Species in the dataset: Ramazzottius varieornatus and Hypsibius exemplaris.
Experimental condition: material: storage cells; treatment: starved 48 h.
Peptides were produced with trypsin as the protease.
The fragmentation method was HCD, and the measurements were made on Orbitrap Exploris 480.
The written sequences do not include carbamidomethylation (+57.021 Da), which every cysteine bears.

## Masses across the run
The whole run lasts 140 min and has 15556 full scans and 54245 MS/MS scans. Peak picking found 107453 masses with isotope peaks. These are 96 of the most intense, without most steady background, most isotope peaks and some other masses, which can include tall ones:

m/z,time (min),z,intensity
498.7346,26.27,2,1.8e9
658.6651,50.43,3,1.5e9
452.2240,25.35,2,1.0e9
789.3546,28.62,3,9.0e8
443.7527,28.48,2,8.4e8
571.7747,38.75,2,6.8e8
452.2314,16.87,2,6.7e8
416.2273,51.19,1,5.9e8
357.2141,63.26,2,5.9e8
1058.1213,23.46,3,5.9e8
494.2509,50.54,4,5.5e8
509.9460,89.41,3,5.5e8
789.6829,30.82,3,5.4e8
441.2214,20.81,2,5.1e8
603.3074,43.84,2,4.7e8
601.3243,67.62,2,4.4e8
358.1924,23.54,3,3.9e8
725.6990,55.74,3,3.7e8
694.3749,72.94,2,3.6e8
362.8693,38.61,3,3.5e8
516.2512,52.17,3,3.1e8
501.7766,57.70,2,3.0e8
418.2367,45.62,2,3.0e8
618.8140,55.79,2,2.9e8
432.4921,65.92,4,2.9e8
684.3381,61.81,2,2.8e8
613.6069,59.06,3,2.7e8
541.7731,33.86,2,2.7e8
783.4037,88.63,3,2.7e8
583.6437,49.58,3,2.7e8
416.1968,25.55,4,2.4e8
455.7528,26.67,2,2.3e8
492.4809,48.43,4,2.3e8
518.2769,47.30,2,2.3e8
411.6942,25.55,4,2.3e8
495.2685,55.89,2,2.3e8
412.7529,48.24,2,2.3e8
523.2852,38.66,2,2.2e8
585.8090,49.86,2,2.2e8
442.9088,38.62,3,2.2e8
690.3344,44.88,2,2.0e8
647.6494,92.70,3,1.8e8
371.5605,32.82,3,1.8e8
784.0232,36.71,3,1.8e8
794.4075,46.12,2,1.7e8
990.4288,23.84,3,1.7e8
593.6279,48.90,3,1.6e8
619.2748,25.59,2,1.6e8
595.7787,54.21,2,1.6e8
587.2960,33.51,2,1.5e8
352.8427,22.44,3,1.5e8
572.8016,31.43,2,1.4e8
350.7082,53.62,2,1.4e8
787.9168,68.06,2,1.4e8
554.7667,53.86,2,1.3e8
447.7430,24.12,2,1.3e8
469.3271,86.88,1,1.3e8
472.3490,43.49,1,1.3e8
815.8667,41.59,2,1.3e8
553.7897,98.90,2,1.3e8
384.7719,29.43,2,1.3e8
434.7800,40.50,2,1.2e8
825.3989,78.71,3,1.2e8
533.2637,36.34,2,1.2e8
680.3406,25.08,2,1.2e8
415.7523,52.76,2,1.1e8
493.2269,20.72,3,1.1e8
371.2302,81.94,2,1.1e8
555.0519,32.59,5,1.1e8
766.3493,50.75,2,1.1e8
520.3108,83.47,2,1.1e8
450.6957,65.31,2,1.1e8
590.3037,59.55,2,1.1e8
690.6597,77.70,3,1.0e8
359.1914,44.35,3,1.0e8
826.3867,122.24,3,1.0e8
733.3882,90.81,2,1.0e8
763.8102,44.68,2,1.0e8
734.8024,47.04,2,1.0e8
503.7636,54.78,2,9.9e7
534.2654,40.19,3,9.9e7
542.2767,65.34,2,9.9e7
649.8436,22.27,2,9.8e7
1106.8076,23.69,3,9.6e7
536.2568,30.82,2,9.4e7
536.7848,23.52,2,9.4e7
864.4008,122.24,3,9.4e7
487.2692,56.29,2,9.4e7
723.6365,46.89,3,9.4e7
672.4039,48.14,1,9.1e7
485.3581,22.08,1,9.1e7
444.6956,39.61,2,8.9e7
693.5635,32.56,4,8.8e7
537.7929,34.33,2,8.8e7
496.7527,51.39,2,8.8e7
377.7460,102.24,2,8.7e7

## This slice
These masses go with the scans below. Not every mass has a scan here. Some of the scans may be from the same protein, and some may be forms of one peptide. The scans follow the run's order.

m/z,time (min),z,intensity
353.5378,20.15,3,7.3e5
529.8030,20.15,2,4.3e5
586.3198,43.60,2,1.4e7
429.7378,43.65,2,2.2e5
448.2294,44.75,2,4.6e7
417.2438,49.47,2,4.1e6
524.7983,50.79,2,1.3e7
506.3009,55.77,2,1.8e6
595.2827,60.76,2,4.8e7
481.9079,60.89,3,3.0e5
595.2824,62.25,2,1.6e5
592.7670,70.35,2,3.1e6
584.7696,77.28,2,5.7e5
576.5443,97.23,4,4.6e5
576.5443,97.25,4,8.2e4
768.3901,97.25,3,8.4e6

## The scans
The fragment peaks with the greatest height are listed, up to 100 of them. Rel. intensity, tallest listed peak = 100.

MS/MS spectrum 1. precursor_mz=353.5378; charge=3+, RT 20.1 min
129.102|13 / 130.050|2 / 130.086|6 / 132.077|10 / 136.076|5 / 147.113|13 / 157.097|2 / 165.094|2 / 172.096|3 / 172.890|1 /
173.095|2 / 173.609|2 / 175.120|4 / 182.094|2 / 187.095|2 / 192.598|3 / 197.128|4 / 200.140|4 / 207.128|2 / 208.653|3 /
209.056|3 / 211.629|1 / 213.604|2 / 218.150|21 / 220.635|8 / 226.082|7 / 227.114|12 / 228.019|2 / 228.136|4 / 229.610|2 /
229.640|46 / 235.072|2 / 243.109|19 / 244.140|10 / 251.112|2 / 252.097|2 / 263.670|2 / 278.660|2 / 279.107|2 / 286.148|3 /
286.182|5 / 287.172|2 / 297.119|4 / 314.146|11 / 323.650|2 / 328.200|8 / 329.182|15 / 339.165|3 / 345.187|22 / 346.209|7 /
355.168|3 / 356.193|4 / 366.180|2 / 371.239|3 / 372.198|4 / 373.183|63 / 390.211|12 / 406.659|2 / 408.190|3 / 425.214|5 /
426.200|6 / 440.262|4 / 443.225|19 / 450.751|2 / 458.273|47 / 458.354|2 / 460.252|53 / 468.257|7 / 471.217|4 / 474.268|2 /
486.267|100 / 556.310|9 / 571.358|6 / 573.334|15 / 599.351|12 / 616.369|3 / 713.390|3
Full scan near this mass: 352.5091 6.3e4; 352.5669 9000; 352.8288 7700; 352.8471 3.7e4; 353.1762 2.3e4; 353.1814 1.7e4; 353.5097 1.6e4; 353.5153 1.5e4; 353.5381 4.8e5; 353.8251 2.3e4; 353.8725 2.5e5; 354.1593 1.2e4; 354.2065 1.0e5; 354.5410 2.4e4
Interpretation: SREILNQAK (very strong)
Source protein: Vitellogenin domain-containing protein (RvY_01091-1, A0A1D1UL60)
Identified fragments: 129.102 = y1-H2O, 130.086 = y1-NH3, 147.113 = y1, 165.094 = y3-NH3 2+, 173.609 = y3 2+, 187.095 = b3 2+, 200.140 = y2-H2O, 218.150 = y2, 227.114 = b2-NH3, 228.136 = internal LN, 243.109 = internal NQ, 244.140 = b2, 278.660 = y5-NH3 2+, 287.172 = y5 2+, 314.146 = internal NQA, 328.200 = y3-H2O, 329.182 = y3-NH3, 345.187 = a3, 346.209 = y3, 356.193 = internal LNQ, 373.183 = b3, 443.225 = y4-NH3, 458.273 = a4, 460.252 = y4, 468.257 = b4-H2O, 486.267 = b4, 556.310 = y5-NH3, 571.358 = a5, 573.334 = y5, 599.351 = b5, 713.390 = b6

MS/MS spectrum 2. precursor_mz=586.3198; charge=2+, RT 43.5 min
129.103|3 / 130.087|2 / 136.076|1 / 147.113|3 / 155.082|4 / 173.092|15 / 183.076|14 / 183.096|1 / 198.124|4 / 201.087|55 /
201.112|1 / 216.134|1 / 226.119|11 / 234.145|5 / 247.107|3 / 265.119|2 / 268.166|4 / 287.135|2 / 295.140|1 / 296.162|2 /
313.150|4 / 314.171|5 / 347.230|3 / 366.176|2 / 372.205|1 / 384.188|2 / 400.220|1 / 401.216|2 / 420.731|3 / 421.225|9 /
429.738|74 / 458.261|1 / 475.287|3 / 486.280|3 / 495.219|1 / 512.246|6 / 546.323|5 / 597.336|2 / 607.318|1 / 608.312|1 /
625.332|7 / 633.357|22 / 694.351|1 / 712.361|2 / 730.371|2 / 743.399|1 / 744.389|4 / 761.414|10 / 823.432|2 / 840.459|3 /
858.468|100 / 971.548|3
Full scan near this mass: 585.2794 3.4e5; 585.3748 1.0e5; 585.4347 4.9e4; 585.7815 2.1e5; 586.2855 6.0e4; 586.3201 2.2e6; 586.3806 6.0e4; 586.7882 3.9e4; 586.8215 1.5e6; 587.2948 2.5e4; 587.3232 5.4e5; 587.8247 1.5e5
Interpretation: EAIPQSAQLSK (very strong)
Source protein: Vitellogenin domain-containing protein (RvY_01091-1, A0A1D1UL60)
Identified fragments: 129.103 = y1-H2O, 130.087 = y1-NH3, 147.113 = y1, 173.092 = a2, 183.076 = b2-H2O, 198.124 = internal PQ-CO, 201.087 = b2, 216.134 = y2-H2O, 226.119 = internal PQ, 234.145 = y2, 287.135 = internal QSA, 295.140 = internal PQS-H2O, 296.162 = b3-H2O, 313.150 = internal PQS, 314.171 = b3, 347.230 = y3, 372.205 = y7-H2O 2+, 384.188 = internal PQSA, 400.220 = internal SAQL, 420.731 = y8-H2O 2+, 421.225 = y8-NH3 2+, 429.738 = y8 2+, 458.261 = y4-NH3, 475.287 = y4, 486.280 = y9 2+, 512.246 = internal PQSAQ, 546.323 = y5, 625.332 = internal PQSAQL, 633.357 = y6, 743.399 = y7-H2O, 744.389 = y7-NH3, 761.414 = y7, 840.459 = y8-H2O, 858.468 = y8, 971.548 = y9

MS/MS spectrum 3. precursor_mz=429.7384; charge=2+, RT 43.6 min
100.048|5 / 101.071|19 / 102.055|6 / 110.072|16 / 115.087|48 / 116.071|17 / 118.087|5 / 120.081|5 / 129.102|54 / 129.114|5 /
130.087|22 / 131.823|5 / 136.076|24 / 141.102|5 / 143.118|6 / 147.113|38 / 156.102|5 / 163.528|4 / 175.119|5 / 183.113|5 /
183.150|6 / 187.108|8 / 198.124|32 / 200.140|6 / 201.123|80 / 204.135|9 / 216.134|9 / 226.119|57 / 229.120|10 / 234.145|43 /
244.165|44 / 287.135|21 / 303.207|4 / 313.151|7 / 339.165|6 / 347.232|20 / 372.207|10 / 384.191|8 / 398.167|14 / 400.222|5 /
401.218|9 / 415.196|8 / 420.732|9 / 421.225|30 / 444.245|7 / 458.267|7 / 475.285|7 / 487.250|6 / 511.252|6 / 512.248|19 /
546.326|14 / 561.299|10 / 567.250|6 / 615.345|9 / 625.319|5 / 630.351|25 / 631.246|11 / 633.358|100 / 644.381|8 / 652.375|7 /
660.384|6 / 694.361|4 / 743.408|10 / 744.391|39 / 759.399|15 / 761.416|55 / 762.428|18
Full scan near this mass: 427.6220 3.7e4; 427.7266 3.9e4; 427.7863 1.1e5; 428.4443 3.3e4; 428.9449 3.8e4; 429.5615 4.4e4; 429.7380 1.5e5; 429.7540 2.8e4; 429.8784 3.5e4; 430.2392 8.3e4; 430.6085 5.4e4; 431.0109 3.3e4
Compared with scan 2, this peptide measures about 313.16 Da lighter. Shared peaks include that scan's y1, y2, y3, y4, y5, y6 and y7.
Interpretation: PQSAQLSK (very strong)
Source protein: Vitellogenin domain-containing protein (RvY_01091-1, A0A1D1UL60)
Identified fragments: 101.071 = Q immonium, 129.102 = y1-H2O, 130.087 = y1-NH3, 147.113 = y1, 183.113 = internal LS-H2O, 198.124 = a2, 201.123 = internal LS, 216.134 = y2-H2O, 226.119 = b2, 234.145 = y2, 287.135 = internal QSA, 313.151 = b3, 347.232 = y3, 372.207 = y7-H2O 2+, 384.191 = b4, 400.222 = internal SAQL, 415.196 = internal QSAQ, 420.732 = precursor-H2O 2+, 421.225 = precursor-NH3 2+, 475.285 = y4, 512.248 = b5, 546.326 = y5, 615.345 = y6-H2O, 633.358 = y6, 743.408 = y7-H2O, 744.391 = y7-NH3, 761.416 = y7

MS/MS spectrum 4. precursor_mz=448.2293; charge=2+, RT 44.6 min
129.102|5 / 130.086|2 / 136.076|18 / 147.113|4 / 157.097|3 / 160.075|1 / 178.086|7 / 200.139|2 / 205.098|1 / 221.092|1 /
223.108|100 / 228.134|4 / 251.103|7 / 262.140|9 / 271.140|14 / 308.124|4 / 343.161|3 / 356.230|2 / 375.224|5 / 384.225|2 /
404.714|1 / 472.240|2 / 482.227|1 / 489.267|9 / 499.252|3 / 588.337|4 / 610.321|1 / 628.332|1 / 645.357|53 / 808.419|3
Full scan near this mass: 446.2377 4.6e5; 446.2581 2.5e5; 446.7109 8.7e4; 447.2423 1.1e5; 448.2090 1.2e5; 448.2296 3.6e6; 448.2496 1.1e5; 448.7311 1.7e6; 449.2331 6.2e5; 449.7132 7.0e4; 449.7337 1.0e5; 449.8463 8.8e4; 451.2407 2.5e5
Interpretation: SYGVNLDK (very strong)
Source protein: Vitellogenin domain-containing protein (RvY_01091-1, A0A1D1UL60)
Identified fragments: 129.102 = y1-H2O, 130.086 = y1-NH3, 136.076 = Y immonium, 147.113 = y1, 157.097 = internal GV, 200.139 = internal NL-CO, 221.092 = internal YG, 223.108 = a2, 228.134 = internal NL, 251.103 = b2, 262.140 = y2, 271.140 = internal GVN, 308.124 = b3, 343.161 = internal NLD, 375.224 = y3, 384.225 = internal GVNL, 404.714 = y7 2+, 472.240 = y4-NH3, 489.267 = y4, 588.337 = y5, 628.332 = y6-NH3, 645.357 = y6, 808.419 = y7

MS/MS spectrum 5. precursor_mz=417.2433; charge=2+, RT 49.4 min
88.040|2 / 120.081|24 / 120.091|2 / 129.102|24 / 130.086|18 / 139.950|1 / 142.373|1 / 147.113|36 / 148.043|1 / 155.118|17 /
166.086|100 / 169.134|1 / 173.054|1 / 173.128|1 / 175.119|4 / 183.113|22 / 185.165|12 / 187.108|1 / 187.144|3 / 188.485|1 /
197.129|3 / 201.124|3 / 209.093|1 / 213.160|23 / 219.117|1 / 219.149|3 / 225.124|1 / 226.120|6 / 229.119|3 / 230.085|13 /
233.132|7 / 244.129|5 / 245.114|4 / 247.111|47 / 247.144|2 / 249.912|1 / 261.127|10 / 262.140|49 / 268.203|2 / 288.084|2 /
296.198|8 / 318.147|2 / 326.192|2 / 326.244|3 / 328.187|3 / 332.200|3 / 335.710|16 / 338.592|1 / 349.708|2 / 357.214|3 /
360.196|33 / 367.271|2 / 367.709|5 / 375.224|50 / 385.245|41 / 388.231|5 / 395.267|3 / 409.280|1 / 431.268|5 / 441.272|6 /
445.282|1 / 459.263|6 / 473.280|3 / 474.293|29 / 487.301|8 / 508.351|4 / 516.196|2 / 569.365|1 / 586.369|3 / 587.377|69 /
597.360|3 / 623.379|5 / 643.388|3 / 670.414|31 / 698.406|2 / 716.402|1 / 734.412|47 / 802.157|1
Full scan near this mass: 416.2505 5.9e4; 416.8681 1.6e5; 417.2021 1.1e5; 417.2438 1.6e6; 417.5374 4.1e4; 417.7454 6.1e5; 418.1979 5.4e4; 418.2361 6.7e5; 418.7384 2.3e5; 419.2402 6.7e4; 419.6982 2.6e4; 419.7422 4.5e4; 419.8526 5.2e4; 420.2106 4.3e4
Interpretation: VM(+15.99)LVIDK (very strong)
Source protein: Vitellogenin domain-containing protein (RvY_01091-1, A0A1D1UL60)
Identified fragments: 88.040 = D immonium, 129.102 = y1-H2O, 130.086 = y1-NH3, 147.113 = y1, 183.113 = b2-CH4SO, 185.165 = internal LV-CO, 201.124 = internal ID-CO, 213.160 = internal LV, 219.117 = a2, 229.119 = internal ID, 233.132 = internal M(+15.99)L-CO, 244.129 = y2-H2O, 245.114 = y2-NH3, 247.111 = b2, 261.127 = internal M(+15.99)L, 262.140 = y2, 296.198 = b3-CH4SO, 326.244 = internal LVI, 328.187 = internal VID, 332.200 = a3, 335.710 = y6-CH4SO 2+, 357.214 = y3-H2O, 360.196 = b3, 367.709 = y6 2+, 375.224 = y3, 385.245 = precursor-CH4SO 2+, 395.267 = b4-CH4SO, 431.268 = a4, 441.272 = internal LVID, 459.263 = b4, 473.280 = internal M(+15.99)LVI, 474.293 = y4, 508.351 = b5-CH4SO, 569.365 = y5-H2O, 587.377 = y5, 623.379 = b6-CH4SO, 670.414 = y6-CH4SO, 716.402 = y6-H2O, 734.412 = y6

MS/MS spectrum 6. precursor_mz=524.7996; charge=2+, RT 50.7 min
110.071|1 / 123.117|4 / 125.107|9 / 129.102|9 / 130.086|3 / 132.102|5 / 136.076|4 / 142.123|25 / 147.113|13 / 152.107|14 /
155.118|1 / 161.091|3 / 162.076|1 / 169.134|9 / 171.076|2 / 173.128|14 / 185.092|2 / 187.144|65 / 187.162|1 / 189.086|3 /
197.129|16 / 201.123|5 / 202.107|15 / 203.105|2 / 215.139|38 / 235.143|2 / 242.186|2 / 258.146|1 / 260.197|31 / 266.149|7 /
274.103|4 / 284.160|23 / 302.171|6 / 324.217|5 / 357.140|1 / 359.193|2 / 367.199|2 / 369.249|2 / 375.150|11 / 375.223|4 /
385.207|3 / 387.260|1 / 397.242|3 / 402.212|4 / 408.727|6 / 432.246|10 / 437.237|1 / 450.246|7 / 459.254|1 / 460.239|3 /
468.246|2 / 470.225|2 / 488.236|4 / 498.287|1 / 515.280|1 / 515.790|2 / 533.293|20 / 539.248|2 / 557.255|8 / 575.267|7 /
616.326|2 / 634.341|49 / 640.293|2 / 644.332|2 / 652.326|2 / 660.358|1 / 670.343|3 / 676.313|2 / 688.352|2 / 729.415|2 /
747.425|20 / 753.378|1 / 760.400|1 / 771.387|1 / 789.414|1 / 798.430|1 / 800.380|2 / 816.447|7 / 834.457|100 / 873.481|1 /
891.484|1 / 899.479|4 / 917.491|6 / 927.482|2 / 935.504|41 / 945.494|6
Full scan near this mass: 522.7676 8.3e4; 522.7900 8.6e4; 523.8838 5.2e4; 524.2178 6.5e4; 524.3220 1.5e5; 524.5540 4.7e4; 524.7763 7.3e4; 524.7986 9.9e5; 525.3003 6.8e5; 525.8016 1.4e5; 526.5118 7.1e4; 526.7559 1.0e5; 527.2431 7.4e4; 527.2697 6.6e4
Interpretation: LTSLTTGDIK (very strong)
Source protein: Vitellogenin domain-containing protein (RvY_01091-1, A0A1D1UL60)
Identified fragments: 129.102 = y1-H2O, 130.086 = y1-NH3, 147.113 = y1, 161.091 = internal TS-CO, 171.076 = internal TS-H2O, 173.128 = internal SL-CO, 185.092 = internal TT-H2O, 187.144 = a2, 189.086 = internal TS, 197.129 = b2-H2O, 201.123 = internal SL, 203.105 = internal TT, 215.139 = b2, 242.186 = y2-H2O, 258.146 = y5-H2O 2+, 260.197 = y2, 274.103 = internal TGD, 284.160 = b3-H2O, 302.171 = b3, 375.150 = internal TTGD, 375.223 = y3, 397.242 = b4-H2O, 408.727 = y8-H2O 2+, 432.246 = y4, 459.254 = y9-H2O 2+, 498.287 = b5-H2O, 515.280 = y5-H2O, 515.790 = precursor-H2O 2+, 533.293 = y5, 616.326 = y6-H2O, 634.341 = y6, 729.415 = y7-H2O, 747.425 = y7, 771.387 = b8-H2O, 816.447 = y8-H2O, 834.457 = y8, 917.491 = y9-H2O, 935.504 = y9

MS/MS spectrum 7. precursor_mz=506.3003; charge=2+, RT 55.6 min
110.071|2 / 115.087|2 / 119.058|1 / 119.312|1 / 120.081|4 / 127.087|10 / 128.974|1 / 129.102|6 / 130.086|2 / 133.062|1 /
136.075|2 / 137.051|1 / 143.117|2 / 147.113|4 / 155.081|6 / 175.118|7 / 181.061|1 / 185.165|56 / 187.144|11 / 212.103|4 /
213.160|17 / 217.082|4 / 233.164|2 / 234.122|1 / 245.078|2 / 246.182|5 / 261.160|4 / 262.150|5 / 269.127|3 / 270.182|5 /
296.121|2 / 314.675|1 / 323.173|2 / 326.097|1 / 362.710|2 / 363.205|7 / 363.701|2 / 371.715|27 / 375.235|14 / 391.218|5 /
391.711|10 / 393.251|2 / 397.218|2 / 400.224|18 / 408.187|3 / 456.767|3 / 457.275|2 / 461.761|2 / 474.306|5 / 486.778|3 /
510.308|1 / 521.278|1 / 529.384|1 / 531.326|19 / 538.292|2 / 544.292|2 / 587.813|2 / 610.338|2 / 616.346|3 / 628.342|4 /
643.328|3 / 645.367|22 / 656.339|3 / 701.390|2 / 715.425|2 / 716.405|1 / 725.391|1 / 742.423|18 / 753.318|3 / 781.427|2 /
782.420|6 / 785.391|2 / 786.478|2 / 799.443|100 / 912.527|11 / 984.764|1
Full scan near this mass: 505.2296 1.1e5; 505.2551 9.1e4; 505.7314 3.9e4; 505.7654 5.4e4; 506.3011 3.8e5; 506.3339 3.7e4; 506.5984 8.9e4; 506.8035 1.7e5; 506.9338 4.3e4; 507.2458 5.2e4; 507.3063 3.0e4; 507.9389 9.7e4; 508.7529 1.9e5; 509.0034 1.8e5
Interpretation: VLGPNGVLSR (very strong)
Source protein: Vitellogenin domain-containing protein (RvY_01091-1, A0A1D1UL60)
Identified fragments: 127.087 = internal GP-CO, 155.081 = internal GP, 175.118 = y1, 185.165 = a2, 212.103 = internal PN, 213.160 = b2, 262.150 = y2, 269.127 = internal GPN, 270.182 = b3, 314.675 = y6-NH3 2+, 362.710 = y7-H2O 2+, 363.205 = y7-NH3 2+, 371.715 = y7 2+, 375.235 = y3, 391.218 = y8-H2O 2+, 391.711 = y8-NH3 2+, 400.224 = y8 2+, 456.767 = y9 2+, 457.275 = y4-NH3, 474.306 = y4, 521.278 = b6-NH3, 531.326 = y5, 538.292 = b6, 628.342 = y6-NH3, 645.367 = y6, 725.391 = y7-NH3, 742.423 = y7, 781.427 = y8-H2O, 782.420 = y8-NH3, 799.443 = y8, 912.527 = y9

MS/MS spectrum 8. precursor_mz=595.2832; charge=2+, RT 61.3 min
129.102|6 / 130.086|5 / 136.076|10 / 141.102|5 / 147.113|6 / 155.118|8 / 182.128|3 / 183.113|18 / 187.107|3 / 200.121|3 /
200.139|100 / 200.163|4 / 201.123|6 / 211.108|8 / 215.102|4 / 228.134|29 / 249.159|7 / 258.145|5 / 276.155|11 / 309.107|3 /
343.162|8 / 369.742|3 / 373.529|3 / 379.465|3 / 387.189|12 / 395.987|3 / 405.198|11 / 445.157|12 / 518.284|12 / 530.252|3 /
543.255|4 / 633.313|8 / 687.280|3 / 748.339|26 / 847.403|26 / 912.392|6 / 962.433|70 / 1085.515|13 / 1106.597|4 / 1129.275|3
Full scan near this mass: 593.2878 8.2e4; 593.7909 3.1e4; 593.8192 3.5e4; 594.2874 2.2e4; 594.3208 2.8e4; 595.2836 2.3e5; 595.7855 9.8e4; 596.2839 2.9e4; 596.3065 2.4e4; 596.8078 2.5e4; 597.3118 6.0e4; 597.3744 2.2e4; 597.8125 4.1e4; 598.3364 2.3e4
Interpretation: NLDVDDIEEK (very strong)
Source protein: Vitellogenin domain-containing protein (RvY_01091-1, A0A1D1UL60)
Identified fragments: 129.102 = y1-H2O, 130.086 = y1-NH3, 147.113 = y1, 187.107 = internal DV-CO, 200.139 = a2, 211.108 = b2-NH3, 215.102 = internal DV, 228.134 = b2, 258.145 = y2-H2O, 276.155 = y2, 343.162 = b3, 387.189 = y3-H2O, 405.198 = y3, 445.157 = internal DVDD, 518.284 = y4, 633.313 = y5, 748.339 = y6, 847.403 = y7, 962.433 = y8

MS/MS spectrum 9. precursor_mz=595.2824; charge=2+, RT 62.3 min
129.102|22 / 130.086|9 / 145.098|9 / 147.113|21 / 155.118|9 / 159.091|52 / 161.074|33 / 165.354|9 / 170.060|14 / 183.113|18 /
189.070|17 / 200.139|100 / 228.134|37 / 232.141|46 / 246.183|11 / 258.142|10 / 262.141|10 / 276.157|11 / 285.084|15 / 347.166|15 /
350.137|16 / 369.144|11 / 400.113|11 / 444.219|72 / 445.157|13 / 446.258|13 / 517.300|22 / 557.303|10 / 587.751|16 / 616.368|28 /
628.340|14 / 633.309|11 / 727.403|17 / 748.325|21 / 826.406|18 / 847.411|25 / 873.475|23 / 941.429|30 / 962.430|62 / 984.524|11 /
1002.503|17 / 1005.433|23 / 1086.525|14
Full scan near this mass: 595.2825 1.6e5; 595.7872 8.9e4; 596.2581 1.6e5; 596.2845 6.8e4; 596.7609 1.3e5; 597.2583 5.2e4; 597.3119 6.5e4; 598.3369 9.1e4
The same precursor as scan 8. Shared peaks include scan 8's b2, y1, y2, y5, y7 and y8.
Interpretation: NLDVDDIEEK (very strong)
Source protein: Vitellogenin domain-containing protein (RvY_01091-1, A0A1D1UL60)
Identified fragments: 129.102 = y1-H2O, 130.086 = y1-NH3, 147.113 = y1, 200.139 = a2, 228.134 = b2, 258.142 = y2-H2O, 276.157 = y2, 445.157 = internal DVDD, 633.309 = y5, 847.411 = y7, 962.430 = y8

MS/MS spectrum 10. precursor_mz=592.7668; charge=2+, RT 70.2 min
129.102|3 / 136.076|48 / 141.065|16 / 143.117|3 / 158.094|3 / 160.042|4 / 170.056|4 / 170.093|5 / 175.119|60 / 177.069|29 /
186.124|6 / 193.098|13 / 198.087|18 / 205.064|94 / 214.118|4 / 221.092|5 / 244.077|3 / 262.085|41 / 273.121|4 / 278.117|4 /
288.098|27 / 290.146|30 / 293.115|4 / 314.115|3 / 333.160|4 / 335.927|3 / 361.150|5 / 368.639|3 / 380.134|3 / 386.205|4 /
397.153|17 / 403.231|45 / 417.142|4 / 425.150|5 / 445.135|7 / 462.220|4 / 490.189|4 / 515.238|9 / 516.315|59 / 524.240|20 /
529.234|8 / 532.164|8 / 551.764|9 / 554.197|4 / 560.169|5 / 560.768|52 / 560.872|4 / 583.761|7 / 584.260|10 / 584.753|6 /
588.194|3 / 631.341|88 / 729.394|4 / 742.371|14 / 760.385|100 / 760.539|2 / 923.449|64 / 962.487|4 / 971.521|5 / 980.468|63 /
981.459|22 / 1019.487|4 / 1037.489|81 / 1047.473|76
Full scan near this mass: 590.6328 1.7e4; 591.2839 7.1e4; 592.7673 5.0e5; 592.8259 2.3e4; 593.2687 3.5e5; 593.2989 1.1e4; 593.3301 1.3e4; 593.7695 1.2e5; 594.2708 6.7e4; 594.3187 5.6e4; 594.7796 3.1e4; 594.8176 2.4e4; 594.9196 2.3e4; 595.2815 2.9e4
Interpretation: M(+15.99)GGYEDILDR (very strong)
Source protein: Vitellogenin domain-containing protein (RvY_01091-1, A0A1D1UL60)
Identified fragments: 136.076 = Y immonium, 141.065 = b2-CH4SO, 158.094 = y1-NH3, 175.119 = y1, 177.069 = a2, 193.098 = internal GY-CO, 198.087 = b3-CH4SO, 205.064 = b2, 221.092 = internal GY, 244.077 = b3-H2O, 262.085 = b3, 273.121 = y2-NH3, 290.146 = y2, 293.115 = internal YE, 361.150 = b4-CH4SO, 386.205 = y3-NH3, 397.153 = a4, 403.231 = y3, 425.150 = b4, 516.315 = y4, 554.197 = b5, 560.768 = precursor-CH4SO 2+, 583.761 = precursor-H2O 2+, 631.341 = y5, 742.371 = y6-H2O, 760.385 = y6, 923.449 = y7, 980.468 = y8, 1019.487 = y9-H2O, 1037.489 = y9

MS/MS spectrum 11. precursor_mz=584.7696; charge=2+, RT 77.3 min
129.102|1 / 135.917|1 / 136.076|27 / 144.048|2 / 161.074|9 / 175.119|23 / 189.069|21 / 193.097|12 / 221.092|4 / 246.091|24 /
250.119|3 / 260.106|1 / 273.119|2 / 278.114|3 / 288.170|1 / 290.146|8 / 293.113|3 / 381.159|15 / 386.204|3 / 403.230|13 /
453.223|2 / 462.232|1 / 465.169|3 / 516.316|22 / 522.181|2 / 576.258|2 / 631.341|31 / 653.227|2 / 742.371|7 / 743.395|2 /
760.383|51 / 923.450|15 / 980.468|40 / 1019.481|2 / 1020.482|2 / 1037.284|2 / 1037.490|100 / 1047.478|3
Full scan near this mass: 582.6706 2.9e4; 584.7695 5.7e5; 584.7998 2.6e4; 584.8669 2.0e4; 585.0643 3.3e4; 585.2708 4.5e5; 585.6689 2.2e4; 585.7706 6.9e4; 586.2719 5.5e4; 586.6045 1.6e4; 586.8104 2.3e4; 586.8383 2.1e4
Relative to scan 10, this peptide measures about 15.99 Da lighter. Recurring here: that scan's y2, y3, y4, y5, y6, y7, y8 and y9. Moved by the same mass: that scan's b2 to 189.069, b3 to 246.091.
Interpretation: MGGYEDILDR (very strong)
Source protein: Vitellogenin domain-containing protein (RvY_01091-1, A0A1D1UL60)
Identified fragments: 136.076 = Y immonium, 161.074 = a2, 175.119 = y1, 189.069 = b2, 193.097 = internal GY-CO, 221.092 = internal GY, 246.091 = b3, 273.119 = y2-NH3, 278.114 = internal GGY, 290.146 = y2, 293.113 = internal YE, 386.204 = y3-NH3, 403.230 = y3, 453.223 = y7-H2O 2+, 462.232 = y7 2+, 516.316 = y4, 576.258 = precursor-NH3 2+, 631.341 = y5, 653.227 = b6, 742.371 = y6-H2O, 760.383 = y6, 923.450 = y7, 980.468 = y8, 1019.481 = y9-H2O, 1020.482 = y9-H2O isotope, 1037.490 = y9

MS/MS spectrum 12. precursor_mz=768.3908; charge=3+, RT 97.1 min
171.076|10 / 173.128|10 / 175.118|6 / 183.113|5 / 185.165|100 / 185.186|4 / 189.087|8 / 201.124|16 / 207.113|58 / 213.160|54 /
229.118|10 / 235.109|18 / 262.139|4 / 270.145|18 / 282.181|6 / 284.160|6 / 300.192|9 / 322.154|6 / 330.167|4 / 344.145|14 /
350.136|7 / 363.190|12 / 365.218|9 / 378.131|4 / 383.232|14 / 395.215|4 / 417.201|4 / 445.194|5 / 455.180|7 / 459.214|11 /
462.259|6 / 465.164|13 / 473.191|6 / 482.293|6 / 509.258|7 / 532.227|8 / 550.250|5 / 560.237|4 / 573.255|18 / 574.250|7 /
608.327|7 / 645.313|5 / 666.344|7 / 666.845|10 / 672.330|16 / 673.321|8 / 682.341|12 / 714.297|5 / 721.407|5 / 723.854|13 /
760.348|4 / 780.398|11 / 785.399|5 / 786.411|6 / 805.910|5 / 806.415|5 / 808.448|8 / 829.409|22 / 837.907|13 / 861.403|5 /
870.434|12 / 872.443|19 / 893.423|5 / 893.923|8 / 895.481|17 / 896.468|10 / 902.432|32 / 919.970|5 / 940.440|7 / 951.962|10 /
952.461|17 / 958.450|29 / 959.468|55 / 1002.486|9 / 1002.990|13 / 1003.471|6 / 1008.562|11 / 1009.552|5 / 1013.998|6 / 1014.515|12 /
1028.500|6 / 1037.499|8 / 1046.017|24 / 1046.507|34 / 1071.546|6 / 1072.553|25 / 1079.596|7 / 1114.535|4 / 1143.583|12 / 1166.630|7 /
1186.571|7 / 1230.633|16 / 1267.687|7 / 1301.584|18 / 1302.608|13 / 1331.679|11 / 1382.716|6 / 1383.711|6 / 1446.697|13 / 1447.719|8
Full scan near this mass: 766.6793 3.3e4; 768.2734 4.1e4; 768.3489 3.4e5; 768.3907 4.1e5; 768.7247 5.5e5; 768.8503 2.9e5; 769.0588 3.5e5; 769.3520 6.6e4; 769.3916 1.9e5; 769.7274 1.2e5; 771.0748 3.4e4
Interpretation: VLSTVEDLDTSALSSIVNHM(+15.99)R (very strong)
Source protein: Vitellogenin domain-containing protein (RvY_01091-1, A0A1D1UL60)
Identified fragments: 171.076 = internal ST-H2O, 173.128 = internal LS-CO, 175.118 = y1, 183.113 = internal LS-H2O, 185.165 = a2, 189.087 = internal ST, 201.124 = internal LS, 213.160 = b2, 229.118 = internal VE, 282.181 = b3-H2O, 300.192 = b3, 322.154 = y2, 330.167 = internal TVE, 344.145 = internal VED, 383.232 = b4-H2O, 395.215 = y3-CH4SO, 417.201 = internal STVE, 445.194 = internal TVED, 459.214 = y3, 473.191 = internal EDLD, 482.293 = b5-H2O, 509.258 = y4-CH4SO, 573.255 = y4, 608.327 = y5-CH4SO, 666.344 = y12 2+, 666.845 = y12 2+ isotope, 672.330 = y5, 721.407 = y6-CH4SO, 723.854 = y13 2+, 780.398 = y14 2+, 785.399 = y6, 805.910 = y15-CH4SO 2+, 806.415 = y15-CH4SO 2+ isotope, 808.448 = y7-CH4SO, 829.409 = y15-NH3 2+, 837.907 = y15 2+, 870.434 = y16-CH4SO 2+, 872.443 = y7, 893.423 = y16-H2O 2+, 893.923 = y16-NH3 2+, 895.481 = y8-CH4SO, 902.432 = y16 2+, 919.970 = y17-CH4SO 2+, 951.962 = y17 2+, 952.461 = y17 2+ isotope, 959.468 = y8, 1002.486 = y18 2+, 1002.990 = y18 2+ isotope, 1008.562 = y9-CH4SO, 1037.499 = y19-NH3 2+, 1046.017 = y19 2+, 1072.553 = y9, 1079.596 = y10-CH4SO, 1143.583 = y10, 1166.630 = y11-CH4SO, 1230.633 = y11, 1331.679 = y12, 1446.697 = y13
Likely co-fragmented peptide: SFDDIEFGYVTDK (2+), giving 235.109 = b2, 262.139 = y2, 350.136 = b3, 363.190 = y3, 462.259 = y4, 465.164 = b4, 682.341 = y6, 958.450 = y8, 1186.571 = y10, 1301.584 = y11

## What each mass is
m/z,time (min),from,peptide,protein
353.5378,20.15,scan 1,SREILNQAK,Vitellogenin domain-containing protein (A0A1D1UL60)
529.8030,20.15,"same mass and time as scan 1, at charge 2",SREILNQAK,Vitellogenin domain-containing protein (A0A1D1UL60)
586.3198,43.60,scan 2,EAIPQSAQLSK,Vitellogenin domain-containing protein (A0A1D1UL60)
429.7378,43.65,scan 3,PQSAQLSK,Vitellogenin domain-containing protein (A0A1D1UL60)
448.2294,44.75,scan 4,SYGVNLDK,Vitellogenin domain-containing protein (A0A1D1UL60)
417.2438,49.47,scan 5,VM(+15.99)LVIDK,Vitellogenin domain-containing protein (A0A1D1UL60)
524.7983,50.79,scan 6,LTSLTTGDIK,Vitellogenin domain-containing protein (A0A1D1UL60)
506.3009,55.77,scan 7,VLGPNGVLSR,Vitellogenin domain-containing protein (A0A1D1UL60)
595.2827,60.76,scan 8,NLDVDDIEEK,Vitellogenin domain-containing protein (A0A1D1UL60)
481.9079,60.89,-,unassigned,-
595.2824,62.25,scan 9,NLDVDDIEEK,Vitellogenin domain-containing protein (A0A1D1UL60)
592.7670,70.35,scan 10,M(+15.99)GGYEDILDR,Vitellogenin domain-containing protein (A0A1D1UL60)
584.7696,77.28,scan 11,MGGYEDILDR,Vitellogenin domain-containing protein (A0A1D1UL60)
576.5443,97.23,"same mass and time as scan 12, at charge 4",VLSTVEDLDTSALSSIVNHM(+15.99)R,Vitellogenin domain-containing protein (A0A1D1UL60)
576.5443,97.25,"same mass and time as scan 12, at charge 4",VLSTVEDLDTSALSSIVNHM(+15.99)R,Vitellogenin domain-containing protein (A0A1D1UL60)
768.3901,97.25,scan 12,VLSTVEDLDTSALSSIVNHM(+15.99)R,Vitellogenin domain-containing protein (A0A1D1UL60)

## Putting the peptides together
- Scans 1, 2, 3, 4, 5, 6, 7, 8, 9, 10, 11 and 12: 10 peptides of Vitellogenin domain-containing protein (RvY_01091-1, A0A1D1UL60). These scans cover residues 807-816, 860-890, 903-913, 945-961, 968-987 and 990-996 of its 3233 residues.